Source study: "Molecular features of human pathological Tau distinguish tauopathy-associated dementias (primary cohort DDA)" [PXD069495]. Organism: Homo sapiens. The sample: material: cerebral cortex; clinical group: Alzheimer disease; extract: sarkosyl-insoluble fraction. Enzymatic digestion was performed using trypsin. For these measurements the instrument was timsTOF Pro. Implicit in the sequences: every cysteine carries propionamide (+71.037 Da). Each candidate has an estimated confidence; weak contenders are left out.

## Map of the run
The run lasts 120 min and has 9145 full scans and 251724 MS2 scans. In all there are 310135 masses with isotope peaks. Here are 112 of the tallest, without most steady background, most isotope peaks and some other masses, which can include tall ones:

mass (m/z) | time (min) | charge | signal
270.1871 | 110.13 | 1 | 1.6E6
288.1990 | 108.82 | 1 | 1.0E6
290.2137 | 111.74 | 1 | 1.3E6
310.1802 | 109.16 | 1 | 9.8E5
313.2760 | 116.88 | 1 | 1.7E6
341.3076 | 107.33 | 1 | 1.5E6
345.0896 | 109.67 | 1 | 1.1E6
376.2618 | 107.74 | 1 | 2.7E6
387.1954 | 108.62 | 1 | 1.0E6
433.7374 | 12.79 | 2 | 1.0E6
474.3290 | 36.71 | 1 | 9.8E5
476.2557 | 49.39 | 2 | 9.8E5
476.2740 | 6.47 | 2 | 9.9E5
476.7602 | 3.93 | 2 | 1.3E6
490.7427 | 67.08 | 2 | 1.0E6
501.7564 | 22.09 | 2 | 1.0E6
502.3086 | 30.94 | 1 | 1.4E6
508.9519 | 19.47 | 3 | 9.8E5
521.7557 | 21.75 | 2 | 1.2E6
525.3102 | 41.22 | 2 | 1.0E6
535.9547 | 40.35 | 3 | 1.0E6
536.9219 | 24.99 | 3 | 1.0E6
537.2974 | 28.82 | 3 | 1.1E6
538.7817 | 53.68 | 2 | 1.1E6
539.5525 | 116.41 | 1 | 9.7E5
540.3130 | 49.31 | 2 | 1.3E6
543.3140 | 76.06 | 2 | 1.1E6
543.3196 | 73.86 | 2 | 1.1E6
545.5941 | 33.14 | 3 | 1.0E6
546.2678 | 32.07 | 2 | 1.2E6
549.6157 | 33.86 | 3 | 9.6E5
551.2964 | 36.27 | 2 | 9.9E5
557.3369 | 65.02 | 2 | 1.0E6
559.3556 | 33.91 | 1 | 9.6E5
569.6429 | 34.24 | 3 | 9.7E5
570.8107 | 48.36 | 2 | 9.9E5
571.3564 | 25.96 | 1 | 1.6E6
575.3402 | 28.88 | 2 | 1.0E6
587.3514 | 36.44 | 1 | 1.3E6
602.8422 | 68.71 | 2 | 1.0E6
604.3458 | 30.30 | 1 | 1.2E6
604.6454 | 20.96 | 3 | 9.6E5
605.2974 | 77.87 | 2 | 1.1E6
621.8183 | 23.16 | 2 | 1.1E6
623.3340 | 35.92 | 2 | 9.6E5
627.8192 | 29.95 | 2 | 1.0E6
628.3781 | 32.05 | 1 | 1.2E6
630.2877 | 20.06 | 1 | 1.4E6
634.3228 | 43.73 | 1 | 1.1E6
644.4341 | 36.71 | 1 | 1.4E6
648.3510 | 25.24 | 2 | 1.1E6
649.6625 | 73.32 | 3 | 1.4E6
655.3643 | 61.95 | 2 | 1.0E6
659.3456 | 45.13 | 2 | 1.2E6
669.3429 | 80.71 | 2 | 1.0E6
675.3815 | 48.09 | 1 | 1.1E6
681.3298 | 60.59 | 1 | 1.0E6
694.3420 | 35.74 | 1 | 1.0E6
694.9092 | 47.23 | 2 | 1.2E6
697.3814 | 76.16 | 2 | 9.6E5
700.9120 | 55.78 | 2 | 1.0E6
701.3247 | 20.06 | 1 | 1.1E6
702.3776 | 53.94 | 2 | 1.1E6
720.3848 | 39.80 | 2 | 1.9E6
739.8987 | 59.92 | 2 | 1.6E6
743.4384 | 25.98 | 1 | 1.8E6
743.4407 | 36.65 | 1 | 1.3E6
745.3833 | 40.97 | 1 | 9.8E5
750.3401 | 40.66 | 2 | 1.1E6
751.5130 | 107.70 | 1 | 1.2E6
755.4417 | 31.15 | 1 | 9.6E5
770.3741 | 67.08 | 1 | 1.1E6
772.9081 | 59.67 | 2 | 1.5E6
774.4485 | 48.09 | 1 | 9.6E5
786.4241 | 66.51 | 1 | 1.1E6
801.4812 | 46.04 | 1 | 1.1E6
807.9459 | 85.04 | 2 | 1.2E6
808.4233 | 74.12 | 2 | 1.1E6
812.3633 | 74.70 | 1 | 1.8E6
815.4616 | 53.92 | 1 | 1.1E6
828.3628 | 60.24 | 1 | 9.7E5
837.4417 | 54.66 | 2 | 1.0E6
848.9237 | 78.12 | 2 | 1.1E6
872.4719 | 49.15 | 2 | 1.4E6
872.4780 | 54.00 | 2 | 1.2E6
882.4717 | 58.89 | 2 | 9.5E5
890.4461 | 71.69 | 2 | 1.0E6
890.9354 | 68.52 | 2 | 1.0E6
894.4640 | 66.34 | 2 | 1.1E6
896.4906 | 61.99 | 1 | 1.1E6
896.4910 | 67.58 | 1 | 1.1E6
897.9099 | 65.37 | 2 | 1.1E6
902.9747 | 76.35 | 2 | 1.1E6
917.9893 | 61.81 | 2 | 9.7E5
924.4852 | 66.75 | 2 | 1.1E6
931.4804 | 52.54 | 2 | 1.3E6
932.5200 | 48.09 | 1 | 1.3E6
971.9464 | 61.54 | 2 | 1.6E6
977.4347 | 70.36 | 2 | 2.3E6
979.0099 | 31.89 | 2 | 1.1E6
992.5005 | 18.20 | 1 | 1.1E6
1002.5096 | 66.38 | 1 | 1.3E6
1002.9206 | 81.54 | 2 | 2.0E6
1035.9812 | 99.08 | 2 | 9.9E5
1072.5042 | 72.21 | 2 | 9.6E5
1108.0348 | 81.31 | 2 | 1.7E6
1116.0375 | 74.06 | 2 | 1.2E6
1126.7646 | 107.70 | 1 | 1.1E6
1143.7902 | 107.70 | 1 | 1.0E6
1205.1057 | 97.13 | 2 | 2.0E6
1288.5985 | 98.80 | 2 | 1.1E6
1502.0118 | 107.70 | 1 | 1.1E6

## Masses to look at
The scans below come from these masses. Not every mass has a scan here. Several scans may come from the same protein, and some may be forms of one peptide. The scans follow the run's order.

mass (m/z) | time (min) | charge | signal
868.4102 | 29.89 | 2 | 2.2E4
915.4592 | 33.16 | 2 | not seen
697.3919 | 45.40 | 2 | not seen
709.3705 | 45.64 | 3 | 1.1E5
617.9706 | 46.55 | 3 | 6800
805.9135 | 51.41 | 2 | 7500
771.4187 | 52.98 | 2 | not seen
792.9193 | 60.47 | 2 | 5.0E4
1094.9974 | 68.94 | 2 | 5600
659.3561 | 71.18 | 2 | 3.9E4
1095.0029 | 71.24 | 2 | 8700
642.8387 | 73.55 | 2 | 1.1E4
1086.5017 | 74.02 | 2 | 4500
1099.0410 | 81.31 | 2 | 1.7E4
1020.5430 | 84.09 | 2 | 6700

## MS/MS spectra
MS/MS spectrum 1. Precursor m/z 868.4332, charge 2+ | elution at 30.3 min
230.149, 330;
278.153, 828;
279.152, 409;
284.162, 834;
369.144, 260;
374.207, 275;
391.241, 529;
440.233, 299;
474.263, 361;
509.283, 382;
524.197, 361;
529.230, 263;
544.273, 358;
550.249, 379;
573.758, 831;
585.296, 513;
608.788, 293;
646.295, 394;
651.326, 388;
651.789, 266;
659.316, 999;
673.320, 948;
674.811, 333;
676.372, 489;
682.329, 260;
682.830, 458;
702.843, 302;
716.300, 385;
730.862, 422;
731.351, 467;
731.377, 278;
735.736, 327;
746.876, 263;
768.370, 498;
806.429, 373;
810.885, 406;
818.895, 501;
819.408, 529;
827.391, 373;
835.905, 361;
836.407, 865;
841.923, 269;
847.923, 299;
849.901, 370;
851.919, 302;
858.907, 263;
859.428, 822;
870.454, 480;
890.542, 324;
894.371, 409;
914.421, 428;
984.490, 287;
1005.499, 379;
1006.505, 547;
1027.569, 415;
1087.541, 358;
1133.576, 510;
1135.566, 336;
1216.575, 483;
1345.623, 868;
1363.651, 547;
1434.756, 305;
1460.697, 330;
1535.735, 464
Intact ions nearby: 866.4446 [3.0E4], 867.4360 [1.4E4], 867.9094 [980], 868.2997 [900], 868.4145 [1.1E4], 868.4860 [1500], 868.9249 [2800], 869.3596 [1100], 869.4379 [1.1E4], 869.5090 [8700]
First choice: VTTATEQAEREEIMK, 99%
Source protein: Protein numb homolog (NUMB, P49757)
Peak labels: y2 278.153, y3 391.241, y8 1005.499, y9 1133.576, y11 1363.651, y11^2+ 682.329, y13 1535.735, y13^2+ 768.370, y14^2+ 818.895, b5 474.263, b7 731.351, b10 1087.541, b10^2+ 544.273, b11 1216.575, b11^2+ 608.788, b12 1345.623, b12^2+ 673.320, y3-NH3 374.207, b3-H2O 284.162, b6-H2O 585.296, b9-NH3 914.421, prec-H2O^2+ 859.428

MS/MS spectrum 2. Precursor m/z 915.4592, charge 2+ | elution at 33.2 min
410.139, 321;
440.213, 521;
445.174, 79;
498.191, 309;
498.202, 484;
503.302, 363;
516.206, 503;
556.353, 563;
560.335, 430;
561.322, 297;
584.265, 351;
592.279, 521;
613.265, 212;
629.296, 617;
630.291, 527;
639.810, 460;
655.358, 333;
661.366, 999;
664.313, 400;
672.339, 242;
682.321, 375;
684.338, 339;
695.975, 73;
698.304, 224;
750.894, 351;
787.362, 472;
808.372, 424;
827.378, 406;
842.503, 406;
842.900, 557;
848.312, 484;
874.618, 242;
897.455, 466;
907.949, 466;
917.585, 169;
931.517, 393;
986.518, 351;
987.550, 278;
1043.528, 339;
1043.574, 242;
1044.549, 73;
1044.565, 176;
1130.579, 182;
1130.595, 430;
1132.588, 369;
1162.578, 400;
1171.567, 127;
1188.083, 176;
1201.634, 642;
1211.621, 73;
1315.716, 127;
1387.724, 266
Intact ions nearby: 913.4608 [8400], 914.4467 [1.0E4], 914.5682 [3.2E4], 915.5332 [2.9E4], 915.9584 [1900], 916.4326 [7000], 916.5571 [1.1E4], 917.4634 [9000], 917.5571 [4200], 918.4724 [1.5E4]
First choice: SGQGDALASGPVETGPMKK, 99%
Source protein: Serine/threonine-protein kinase mTOR (MTOR, P42345)
Peak labels: y4 503.302, y5 560.335, y6 661.366, y9 986.518, y10 1043.574, y11 1130.595, y12 1201.634, y15^2+ 750.894, b5 445.174, b6 516.206, b7 629.296, b9 787.362, b6-H2O 498.191, b8-H2O 682.321

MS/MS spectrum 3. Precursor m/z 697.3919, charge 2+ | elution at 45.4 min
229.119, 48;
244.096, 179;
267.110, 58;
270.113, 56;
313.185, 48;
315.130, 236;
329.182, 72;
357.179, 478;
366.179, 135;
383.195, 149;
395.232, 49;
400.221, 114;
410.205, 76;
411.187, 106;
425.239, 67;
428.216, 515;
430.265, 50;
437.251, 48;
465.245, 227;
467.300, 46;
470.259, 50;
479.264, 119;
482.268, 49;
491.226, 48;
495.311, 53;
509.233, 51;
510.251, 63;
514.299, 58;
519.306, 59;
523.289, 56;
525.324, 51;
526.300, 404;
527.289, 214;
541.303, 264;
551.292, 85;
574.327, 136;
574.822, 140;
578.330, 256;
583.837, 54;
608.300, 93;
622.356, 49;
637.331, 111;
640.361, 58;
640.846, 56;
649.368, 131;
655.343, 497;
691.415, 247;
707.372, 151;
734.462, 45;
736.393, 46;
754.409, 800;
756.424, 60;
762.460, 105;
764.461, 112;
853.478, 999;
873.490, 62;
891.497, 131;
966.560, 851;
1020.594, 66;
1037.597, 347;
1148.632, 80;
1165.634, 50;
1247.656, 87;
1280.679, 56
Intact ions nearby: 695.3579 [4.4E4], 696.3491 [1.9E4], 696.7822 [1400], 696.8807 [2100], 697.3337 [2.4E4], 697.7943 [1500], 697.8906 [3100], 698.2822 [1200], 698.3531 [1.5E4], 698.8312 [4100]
First choice: LDQALVVEHIEK, 99%
Source protein: RAS guanyl-releasing protein 2 (RASGRP2, Q7LDG7)
Peak labels: y4 526.300, y5 655.343, y6 754.409, y7 853.478, y8 966.560, y9 1037.597, y9^2+ 519.306, y11 1280.679, y11^2+ 640.846, b2 229.119, b3 357.179, b4 428.216, b5 541.303, b6 640.361, b11 1247.656, y5-H2O 637.331, y6-H2O 736.393, y10-NH3 1148.632, y10-H2O^2+ 574.327, y10-NH3^2+ 574.822, b4-H2O 410.205, b4-NH3 411.187, b5-H2O 523.289, b6-H2O 622.356, b10-NH3^2+ 551.292, a3 329.182, a4 400.221, internal-EH 267.110, internal-QAL 313.185, internal-DQA 315.130, internal-VEH 366.179, internal-VVEH 465.245, internal-VEHI 479.264, internal-EHIE 509.233

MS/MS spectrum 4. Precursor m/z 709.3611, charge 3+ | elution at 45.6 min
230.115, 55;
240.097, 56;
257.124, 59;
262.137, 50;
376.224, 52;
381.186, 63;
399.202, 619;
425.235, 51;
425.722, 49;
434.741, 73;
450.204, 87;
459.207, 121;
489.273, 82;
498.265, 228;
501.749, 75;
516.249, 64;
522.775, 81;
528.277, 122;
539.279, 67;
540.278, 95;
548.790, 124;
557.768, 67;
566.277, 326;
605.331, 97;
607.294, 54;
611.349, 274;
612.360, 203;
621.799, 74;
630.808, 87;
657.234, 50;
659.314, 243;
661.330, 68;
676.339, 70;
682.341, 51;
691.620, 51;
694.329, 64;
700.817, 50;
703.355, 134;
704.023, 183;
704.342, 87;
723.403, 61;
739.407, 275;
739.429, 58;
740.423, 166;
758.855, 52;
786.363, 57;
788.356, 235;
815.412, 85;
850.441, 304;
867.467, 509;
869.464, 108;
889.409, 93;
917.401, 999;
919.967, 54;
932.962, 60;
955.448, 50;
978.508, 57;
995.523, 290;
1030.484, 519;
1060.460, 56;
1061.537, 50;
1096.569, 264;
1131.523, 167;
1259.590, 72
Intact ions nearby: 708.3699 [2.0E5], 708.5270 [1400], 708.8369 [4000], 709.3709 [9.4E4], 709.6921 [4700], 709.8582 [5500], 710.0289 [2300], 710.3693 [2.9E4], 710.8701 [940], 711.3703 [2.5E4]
First choice: LREEMEEITQQQLVHDK, 99%
Source protein: Serine/threonine-protein kinase mTOR (MTOR, P42345)
Peak labels: y2 262.137, y3 399.202, y4 498.265, y5 611.349, y6 739.407, y7 867.467, y8 995.523, y9 1096.569, y9^2+ 548.790, y10^2+ 605.331, b4 528.277, b5 659.314, b6 788.356, b7 917.401, b7^2+ 459.207, b8 1030.484, b9 1131.523, b10 1259.590, b11^2+ 694.329, b15^2+ 932.962, y3-H2O 381.186, y7-NH3 850.441, y7-H2O^2+ 425.235, y7-NH3^2+ 425.722, y9-NH3^2+ 540.278, b7-H2O^2+ 450.204, a7 889.409, prec-H2O^3+ 703.355, internal-TQ 230.115, internal-QQ 257.124

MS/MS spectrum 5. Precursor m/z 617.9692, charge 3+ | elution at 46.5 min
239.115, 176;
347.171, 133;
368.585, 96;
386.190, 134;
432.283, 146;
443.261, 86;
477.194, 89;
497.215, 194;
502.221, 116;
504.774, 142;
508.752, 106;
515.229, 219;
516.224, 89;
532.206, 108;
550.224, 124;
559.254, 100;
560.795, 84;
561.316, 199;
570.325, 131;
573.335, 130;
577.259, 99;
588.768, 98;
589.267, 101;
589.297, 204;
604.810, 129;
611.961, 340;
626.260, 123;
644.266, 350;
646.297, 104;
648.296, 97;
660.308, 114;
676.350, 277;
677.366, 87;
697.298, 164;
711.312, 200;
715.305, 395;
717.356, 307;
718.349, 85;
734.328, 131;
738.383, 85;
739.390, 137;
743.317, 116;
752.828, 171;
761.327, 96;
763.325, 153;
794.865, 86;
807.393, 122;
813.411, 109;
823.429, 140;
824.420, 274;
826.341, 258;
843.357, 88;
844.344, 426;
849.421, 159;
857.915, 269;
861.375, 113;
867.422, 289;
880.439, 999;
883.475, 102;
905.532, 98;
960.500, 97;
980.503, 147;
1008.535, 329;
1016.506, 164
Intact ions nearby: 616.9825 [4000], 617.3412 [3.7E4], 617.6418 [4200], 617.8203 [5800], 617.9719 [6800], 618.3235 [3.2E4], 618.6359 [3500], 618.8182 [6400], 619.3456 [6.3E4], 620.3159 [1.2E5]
First choice: HTFEEAEKGFDETLAK, 99%
Source protein: Serine/threonine-protein kinase mTOR (MTOR, P42345)
Peak labels: y4 432.283, y5 561.316, y6 676.350, y7 823.429, y8 880.439, y9 1008.535, y9^2+ 504.774, y11^2+ 604.810, y14^2+ 807.393, y15^2+ 857.915, b2 239.115, b3 386.190, b4 515.229, b5 644.266, b6 715.305, b7 844.344, b10^2+ 588.768, b13^2+ 761.327, b4-H2O 497.215, b5-H2O 626.260, b6-H2O 697.298, b7-H2O 826.341, b13-NH3^2+ 752.828, prec-H2O^3+ 611.961, internal-FEEA 477.194, b10^2+ M+1 589.267

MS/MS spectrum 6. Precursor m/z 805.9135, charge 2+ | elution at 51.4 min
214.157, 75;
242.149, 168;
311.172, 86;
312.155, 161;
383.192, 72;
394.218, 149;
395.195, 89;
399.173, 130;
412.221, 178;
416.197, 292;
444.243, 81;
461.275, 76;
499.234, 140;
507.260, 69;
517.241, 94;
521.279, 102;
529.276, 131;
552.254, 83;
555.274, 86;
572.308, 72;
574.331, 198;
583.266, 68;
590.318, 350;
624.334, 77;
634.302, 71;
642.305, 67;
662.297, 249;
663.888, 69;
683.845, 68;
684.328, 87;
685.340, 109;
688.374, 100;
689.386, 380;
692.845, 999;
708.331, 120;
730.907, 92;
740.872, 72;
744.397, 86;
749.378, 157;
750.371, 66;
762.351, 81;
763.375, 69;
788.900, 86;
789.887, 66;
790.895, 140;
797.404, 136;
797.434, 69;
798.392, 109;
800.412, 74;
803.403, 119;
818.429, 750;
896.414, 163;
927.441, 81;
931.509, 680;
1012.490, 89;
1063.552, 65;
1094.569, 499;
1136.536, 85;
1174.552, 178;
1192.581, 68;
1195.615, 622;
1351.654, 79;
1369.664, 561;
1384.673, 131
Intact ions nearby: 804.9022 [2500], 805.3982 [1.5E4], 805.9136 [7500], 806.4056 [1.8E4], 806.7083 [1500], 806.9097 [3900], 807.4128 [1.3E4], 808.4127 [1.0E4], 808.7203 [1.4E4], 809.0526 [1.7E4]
First choice: LQCTYIEVEQVSK, 99%
Source protein: Secernin-2 (SCRN2, Q96FV2)
Peak labels: y4 461.275, y5 590.318, y6 689.386, y7 818.429, y8 931.509, y9 1094.569, y10 1195.615, y11 1369.664, y11^2+ 685.340, y12^2+ 749.378, b2 242.149, b3 416.197, b4 517.241, y4-NH3 444.243, y5-H2O 572.308, y7-H2O 800.412, y11-H2O 1351.654, b3-NH3 399.173, b4-H2O 499.234, b5-H2O 662.297, a2 214.157, prec-NH3^2+ 797.404

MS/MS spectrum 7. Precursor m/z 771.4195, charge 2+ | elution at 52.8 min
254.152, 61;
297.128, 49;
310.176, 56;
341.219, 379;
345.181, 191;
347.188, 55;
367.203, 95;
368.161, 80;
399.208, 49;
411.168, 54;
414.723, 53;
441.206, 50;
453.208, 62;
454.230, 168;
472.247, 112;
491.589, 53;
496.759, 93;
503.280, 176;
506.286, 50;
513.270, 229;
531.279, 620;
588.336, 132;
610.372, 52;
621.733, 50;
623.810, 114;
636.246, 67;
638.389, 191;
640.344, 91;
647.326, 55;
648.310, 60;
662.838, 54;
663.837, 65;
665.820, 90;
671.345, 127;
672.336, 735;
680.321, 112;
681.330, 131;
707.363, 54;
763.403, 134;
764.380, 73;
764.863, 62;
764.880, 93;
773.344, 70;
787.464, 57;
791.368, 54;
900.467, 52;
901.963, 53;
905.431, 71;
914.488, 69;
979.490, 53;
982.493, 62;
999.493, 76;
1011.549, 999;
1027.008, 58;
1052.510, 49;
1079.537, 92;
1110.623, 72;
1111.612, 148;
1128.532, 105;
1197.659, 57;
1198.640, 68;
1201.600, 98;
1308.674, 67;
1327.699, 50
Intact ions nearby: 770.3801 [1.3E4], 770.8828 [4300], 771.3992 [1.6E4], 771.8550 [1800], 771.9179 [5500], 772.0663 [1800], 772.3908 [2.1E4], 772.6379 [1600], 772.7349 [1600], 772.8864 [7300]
First choice: SKESVPEFPLSPPK, 99%
Source protein: Stathmin (STMN1, P16949)
Peak labels: y3 341.219, y6 638.389, y8 914.488, y9 1011.549, y9^2+ 506.286, y10 1110.623, y11 1197.659, y12^2+ 663.837, b3 345.181, b5 531.279, b11 1201.600, y12-H2O 1308.674, b5-H2O 513.270, a5 503.280, internal-PEFPLS 671.345

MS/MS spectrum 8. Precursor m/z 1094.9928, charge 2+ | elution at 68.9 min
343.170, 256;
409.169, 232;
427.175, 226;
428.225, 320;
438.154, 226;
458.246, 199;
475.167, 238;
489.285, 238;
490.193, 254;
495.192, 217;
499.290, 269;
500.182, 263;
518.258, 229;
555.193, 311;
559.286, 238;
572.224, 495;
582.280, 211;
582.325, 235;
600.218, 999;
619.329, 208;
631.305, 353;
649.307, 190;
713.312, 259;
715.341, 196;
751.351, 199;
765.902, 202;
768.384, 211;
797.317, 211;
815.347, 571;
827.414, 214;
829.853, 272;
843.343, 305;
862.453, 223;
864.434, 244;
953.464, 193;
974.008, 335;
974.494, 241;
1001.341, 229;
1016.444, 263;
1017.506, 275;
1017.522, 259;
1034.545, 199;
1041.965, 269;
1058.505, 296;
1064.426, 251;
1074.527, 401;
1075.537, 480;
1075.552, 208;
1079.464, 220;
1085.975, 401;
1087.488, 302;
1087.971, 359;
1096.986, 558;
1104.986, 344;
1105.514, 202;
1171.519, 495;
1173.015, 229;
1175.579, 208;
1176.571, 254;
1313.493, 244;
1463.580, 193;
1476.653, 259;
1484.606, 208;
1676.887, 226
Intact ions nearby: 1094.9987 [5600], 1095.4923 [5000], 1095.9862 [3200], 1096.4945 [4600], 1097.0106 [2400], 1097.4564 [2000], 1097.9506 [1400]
First choice: ASMM[Oxidation]YLEN[Deamidated]GTPDTAAMALER, 30%; ASM[Oxidation]MYLEN[Deamidated]GTPDTAAMALER, 15%; anything else, 55%
Source protein: Gamma-soluble NSF attachment protein (NAPG, Q99747), if the peptide is right
Peak labels for the first candidate: y5 619.329, y8 862.453, y10 1074.527, y11 1175.579, y14 1476.653, b5 600.218, b6 713.312, b6-CH4SO 649.307, a5 572.224, prec-H2O^2+ 1085.975, y10 M+1 1075.537

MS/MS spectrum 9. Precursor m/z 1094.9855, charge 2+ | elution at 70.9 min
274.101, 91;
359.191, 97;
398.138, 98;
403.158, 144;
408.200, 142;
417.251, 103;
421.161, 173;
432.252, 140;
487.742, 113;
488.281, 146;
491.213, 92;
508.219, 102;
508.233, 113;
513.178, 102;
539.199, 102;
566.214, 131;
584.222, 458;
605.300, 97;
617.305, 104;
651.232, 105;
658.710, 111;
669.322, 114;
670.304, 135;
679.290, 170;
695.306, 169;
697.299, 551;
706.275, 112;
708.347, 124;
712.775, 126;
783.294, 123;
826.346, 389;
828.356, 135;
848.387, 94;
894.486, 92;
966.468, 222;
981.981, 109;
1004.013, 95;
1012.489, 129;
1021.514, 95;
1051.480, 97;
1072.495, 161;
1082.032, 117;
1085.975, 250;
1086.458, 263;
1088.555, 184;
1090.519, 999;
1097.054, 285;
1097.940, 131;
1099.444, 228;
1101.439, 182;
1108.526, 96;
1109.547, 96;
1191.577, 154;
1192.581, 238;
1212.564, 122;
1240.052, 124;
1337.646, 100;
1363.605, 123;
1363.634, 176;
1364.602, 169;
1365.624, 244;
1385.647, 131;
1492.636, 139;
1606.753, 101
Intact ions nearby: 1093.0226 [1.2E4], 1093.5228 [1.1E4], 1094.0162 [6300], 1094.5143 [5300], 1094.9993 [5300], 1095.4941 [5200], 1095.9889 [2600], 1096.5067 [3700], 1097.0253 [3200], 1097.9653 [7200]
First choice: ASMMYLEN[Deamidated]GTPDTAAM[Oxidation]ALER, 65%; ASMMYLEN[Deamidated]GTP[Oxidation]DTAAMALER, 15%; anything else, 20%
Source protein: Gamma-soluble NSF attachment protein (NAPG, Q99747), if the peptide is right
Peak labels for the first candidate: y3 417.251, y4 488.281, y10 1090.519, y11 1191.577, y13 1363.605, y14 1492.636, b4 421.161, b5 584.222, b6 697.299, b7 826.346, b10 1099.444, y5-H2O 617.305, y10-H2O 1072.495, b5-H2O 566.214, b6-H2O 679.290, prec-H2O^2+ 1085.975, prec-NH3^2+ 1086.458, internal-N[Deamidated]GT 274.101, y13 M+1 1364.602

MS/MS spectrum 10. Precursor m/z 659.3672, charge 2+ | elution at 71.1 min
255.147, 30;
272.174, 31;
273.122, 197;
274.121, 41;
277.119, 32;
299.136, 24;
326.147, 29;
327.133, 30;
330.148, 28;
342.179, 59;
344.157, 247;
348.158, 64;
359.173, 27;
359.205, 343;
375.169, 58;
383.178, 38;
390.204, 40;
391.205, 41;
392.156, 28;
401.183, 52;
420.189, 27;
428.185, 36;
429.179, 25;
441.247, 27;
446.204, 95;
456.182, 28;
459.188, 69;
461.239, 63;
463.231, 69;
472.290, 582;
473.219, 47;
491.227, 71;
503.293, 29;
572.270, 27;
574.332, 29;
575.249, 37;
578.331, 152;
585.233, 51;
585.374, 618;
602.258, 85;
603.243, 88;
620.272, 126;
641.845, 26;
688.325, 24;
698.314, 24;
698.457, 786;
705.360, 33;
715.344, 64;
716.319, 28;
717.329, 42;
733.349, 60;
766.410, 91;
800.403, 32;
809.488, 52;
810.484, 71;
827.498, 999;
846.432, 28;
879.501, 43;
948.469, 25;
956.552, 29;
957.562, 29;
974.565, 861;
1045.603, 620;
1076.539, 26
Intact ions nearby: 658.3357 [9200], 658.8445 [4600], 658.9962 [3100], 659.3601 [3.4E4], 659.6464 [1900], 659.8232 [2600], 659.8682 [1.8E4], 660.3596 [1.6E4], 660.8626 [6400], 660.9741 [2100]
First choice: SGQAFELILSPR, 99%
Source protein: Stathmin (STMN1, P16949)
Peak labels: y2 272.174, y3 359.205, y4 472.290, y5 585.374, y6 698.457, y7 827.498, y8 974.565, y9 1045.603, b3 273.122, b4 344.157, b5 491.227, b6 620.272, b7 733.349, b8 846.432, y2-NH3 255.147, y3-NH3 342.179, y7-H2O 809.488, y7-NH3 810.484, y8-H2O 956.552, y10-H2O^2+ 578.331, b4-H2O 326.147, b4-NH3 327.133, b5-H2O 473.219, b6-H2O 602.258, b6-NH3 603.243, b7-H2O 715.344, b7-NH3 716.319, a5 463.231, a7 705.360, internal-FE 277.119, internal-AFE-H2O 330.148, internal-AFE 348.158, internal-FEL 390.204, internal-AFEL 461.239, y8-H2O M+1 957.562

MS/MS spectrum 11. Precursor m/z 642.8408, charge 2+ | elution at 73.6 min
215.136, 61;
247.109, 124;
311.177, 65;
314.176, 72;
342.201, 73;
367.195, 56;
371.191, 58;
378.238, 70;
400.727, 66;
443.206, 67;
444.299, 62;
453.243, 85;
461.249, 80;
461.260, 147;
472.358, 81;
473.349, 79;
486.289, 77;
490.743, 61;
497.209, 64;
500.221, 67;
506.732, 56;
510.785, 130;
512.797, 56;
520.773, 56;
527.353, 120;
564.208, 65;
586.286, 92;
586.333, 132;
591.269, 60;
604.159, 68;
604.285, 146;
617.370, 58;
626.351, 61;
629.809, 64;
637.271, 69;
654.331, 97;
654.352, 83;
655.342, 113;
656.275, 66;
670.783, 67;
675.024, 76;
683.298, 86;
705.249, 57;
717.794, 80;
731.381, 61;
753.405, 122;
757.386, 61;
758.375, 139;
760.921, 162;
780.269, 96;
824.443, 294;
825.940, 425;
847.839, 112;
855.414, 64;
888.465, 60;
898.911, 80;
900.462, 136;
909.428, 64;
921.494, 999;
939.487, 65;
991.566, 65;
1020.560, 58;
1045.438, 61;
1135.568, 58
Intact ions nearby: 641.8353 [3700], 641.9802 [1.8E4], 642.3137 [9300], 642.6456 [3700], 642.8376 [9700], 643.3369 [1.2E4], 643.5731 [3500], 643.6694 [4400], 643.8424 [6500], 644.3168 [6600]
First choice: YTVPAVQGFFR, 99%
Source protein: Serine/threonine-protein kinase mTOR (MTOR, P42345)
Peak labels: y5 654.331, y6 753.405, y7 824.443, y8 921.494, y9 1020.560, y9^2+ 510.785, b2-H2O 247.109, internal-PAVQG 453.243

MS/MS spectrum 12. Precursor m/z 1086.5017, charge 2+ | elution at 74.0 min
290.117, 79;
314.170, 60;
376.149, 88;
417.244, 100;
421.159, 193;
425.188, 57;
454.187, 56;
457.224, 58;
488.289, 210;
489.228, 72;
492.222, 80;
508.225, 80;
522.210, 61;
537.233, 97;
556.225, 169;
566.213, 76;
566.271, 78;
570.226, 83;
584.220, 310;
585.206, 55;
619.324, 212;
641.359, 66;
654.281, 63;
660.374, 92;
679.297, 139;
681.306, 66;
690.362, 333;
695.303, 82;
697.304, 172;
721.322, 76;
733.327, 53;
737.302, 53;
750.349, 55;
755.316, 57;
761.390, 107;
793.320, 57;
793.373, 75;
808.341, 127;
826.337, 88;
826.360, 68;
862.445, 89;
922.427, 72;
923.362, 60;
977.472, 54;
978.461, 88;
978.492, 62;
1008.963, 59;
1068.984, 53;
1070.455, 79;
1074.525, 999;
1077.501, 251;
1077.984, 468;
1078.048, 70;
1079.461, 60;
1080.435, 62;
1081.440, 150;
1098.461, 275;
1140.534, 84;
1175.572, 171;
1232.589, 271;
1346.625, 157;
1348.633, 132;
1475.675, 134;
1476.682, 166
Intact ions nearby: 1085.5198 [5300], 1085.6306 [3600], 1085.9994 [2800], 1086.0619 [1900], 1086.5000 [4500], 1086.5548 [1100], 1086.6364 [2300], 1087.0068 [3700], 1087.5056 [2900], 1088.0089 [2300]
First choice: ASMMYLENGTPDTAAMALER, 99%
Source protein: Gamma-soluble NSF attachment protein (NAPG, Q99747)
Peak labels: y3 417.244, y4 488.289, y5 619.324, y6 690.362, y7 761.390, y8 862.445, y9 977.472, y10 1074.525, y11 1175.572, y12 1232.589, y13 1346.625, y14 1475.675, b3 290.117, b4 421.159, b5 584.220, b6 697.304, b7 826.337, b10 1098.461, b5-H2O 566.213, b6-H2O 679.297, b7-H2O 808.341, b8-NH3 923.362, b10-H2O 1080.435, b10-NH3 1081.440, a5 556.225, prec-H2O^2+ 1077.501, prec-NH3^2+ 1077.984, internal-ALE 314.170, internal-MYLE 537.233, y14 M+1 1476.682

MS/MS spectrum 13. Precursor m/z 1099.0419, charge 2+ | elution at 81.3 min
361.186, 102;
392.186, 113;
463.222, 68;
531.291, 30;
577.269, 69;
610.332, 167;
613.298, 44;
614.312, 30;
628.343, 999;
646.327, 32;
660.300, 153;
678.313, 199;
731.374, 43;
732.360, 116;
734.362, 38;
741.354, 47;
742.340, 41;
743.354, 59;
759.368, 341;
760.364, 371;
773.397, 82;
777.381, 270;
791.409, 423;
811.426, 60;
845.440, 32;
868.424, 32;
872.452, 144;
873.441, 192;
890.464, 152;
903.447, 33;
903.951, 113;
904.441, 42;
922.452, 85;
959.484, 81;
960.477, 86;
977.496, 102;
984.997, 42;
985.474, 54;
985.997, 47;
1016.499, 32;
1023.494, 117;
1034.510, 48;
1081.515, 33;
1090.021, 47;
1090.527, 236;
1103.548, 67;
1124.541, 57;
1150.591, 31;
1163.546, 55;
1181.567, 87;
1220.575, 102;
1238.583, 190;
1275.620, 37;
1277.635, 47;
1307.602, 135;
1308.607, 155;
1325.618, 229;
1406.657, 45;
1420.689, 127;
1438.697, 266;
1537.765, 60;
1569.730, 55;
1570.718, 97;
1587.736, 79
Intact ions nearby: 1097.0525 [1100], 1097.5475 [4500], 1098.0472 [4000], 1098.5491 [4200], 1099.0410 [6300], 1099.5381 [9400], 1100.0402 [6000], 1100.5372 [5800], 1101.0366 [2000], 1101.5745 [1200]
First choice: no peptide assigned

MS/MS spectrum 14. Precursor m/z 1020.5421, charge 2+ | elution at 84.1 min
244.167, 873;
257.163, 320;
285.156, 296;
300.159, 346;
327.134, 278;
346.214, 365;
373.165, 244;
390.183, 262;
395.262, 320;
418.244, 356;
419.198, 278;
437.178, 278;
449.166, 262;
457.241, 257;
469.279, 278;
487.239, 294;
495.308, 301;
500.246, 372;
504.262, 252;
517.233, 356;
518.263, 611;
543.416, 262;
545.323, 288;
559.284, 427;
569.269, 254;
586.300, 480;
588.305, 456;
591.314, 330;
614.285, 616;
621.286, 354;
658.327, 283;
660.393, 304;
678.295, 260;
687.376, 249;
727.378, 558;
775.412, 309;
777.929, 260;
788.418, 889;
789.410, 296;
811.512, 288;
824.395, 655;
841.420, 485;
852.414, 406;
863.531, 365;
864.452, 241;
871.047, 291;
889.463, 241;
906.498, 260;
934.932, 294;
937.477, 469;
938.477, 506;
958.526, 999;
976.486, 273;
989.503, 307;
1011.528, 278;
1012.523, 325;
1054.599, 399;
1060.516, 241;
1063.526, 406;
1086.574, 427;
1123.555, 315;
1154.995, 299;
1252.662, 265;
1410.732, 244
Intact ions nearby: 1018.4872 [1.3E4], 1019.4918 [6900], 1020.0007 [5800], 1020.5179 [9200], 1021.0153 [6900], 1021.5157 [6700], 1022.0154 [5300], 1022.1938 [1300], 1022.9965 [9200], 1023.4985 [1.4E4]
First choice: LGEWQLNLQGINESTIPK, 99%
Source protein: Serine/threonine-protein kinase mTOR (MTOR, P42345)
Peak labels: y2 244.167, y5 545.323, y7 788.418, y9 958.526, y10 1086.574, y14^2+ 777.929, b3 300.159, b5 614.285, b6 727.378, b7 841.420, b11 1252.662, b7-NH3 824.395, b8-NH3 937.477, a5 586.300, prec-H2O^2+ 1011.528, internal-GIN 285.156, internal-QLNL 469.279, b8-NH3 M+1 938.477

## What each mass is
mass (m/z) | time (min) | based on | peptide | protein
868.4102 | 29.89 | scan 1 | VTTATEQAEREEIMK | NUMB
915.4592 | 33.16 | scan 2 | SGQGDALASGPVETGPMKK | MTOR
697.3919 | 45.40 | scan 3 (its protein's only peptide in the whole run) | LDQALVVEHIEK | RASGRP2 (rests on one peptide)
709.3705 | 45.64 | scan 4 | LREEMEEITQQQLVHDK | MTOR
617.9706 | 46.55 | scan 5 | HTFEEAEKGFDETLAK | MTOR
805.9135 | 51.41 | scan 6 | LQCTYIEVEQVSK | SCRN2
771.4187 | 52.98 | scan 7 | SKESVPEFPLSPPK | STMN1
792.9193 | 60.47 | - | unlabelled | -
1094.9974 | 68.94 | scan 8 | ASMM[Oxidation]YLEN[Deamidated]GTPDTAAMALER (only a guess) | NAPG, if the peptide is right
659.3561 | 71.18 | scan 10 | SGQAFELILSPR | STMN1
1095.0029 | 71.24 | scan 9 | ASMMYLEN[Deamidated]GTPDTAAM[Oxidation]ALER (uncertain) | NAPG, if the peptide is right
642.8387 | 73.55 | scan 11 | YTVPAVQGFFR | MTOR
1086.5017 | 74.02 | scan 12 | ASMMYLENGTPDTAAMALER | NAPG
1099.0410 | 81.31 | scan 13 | unlabelled | -
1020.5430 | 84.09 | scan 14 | LGEWQLNLQGINESTIPK | MTOR

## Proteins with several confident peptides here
- Scans 2, 4, 5, 11 and 14: 5 peptides of Serine/threonine-protein kinase mTOR (MTOR, P42345). These scans cover residues 236-251, 282-298, 1239-1257, 1754-1771 and 1880-1890 of its 2549 residues.
- Scans 7 and 10: 2 peptides of Stathmin (STMN1, P16949). These scans cover residues 16-41 of its 149 residues.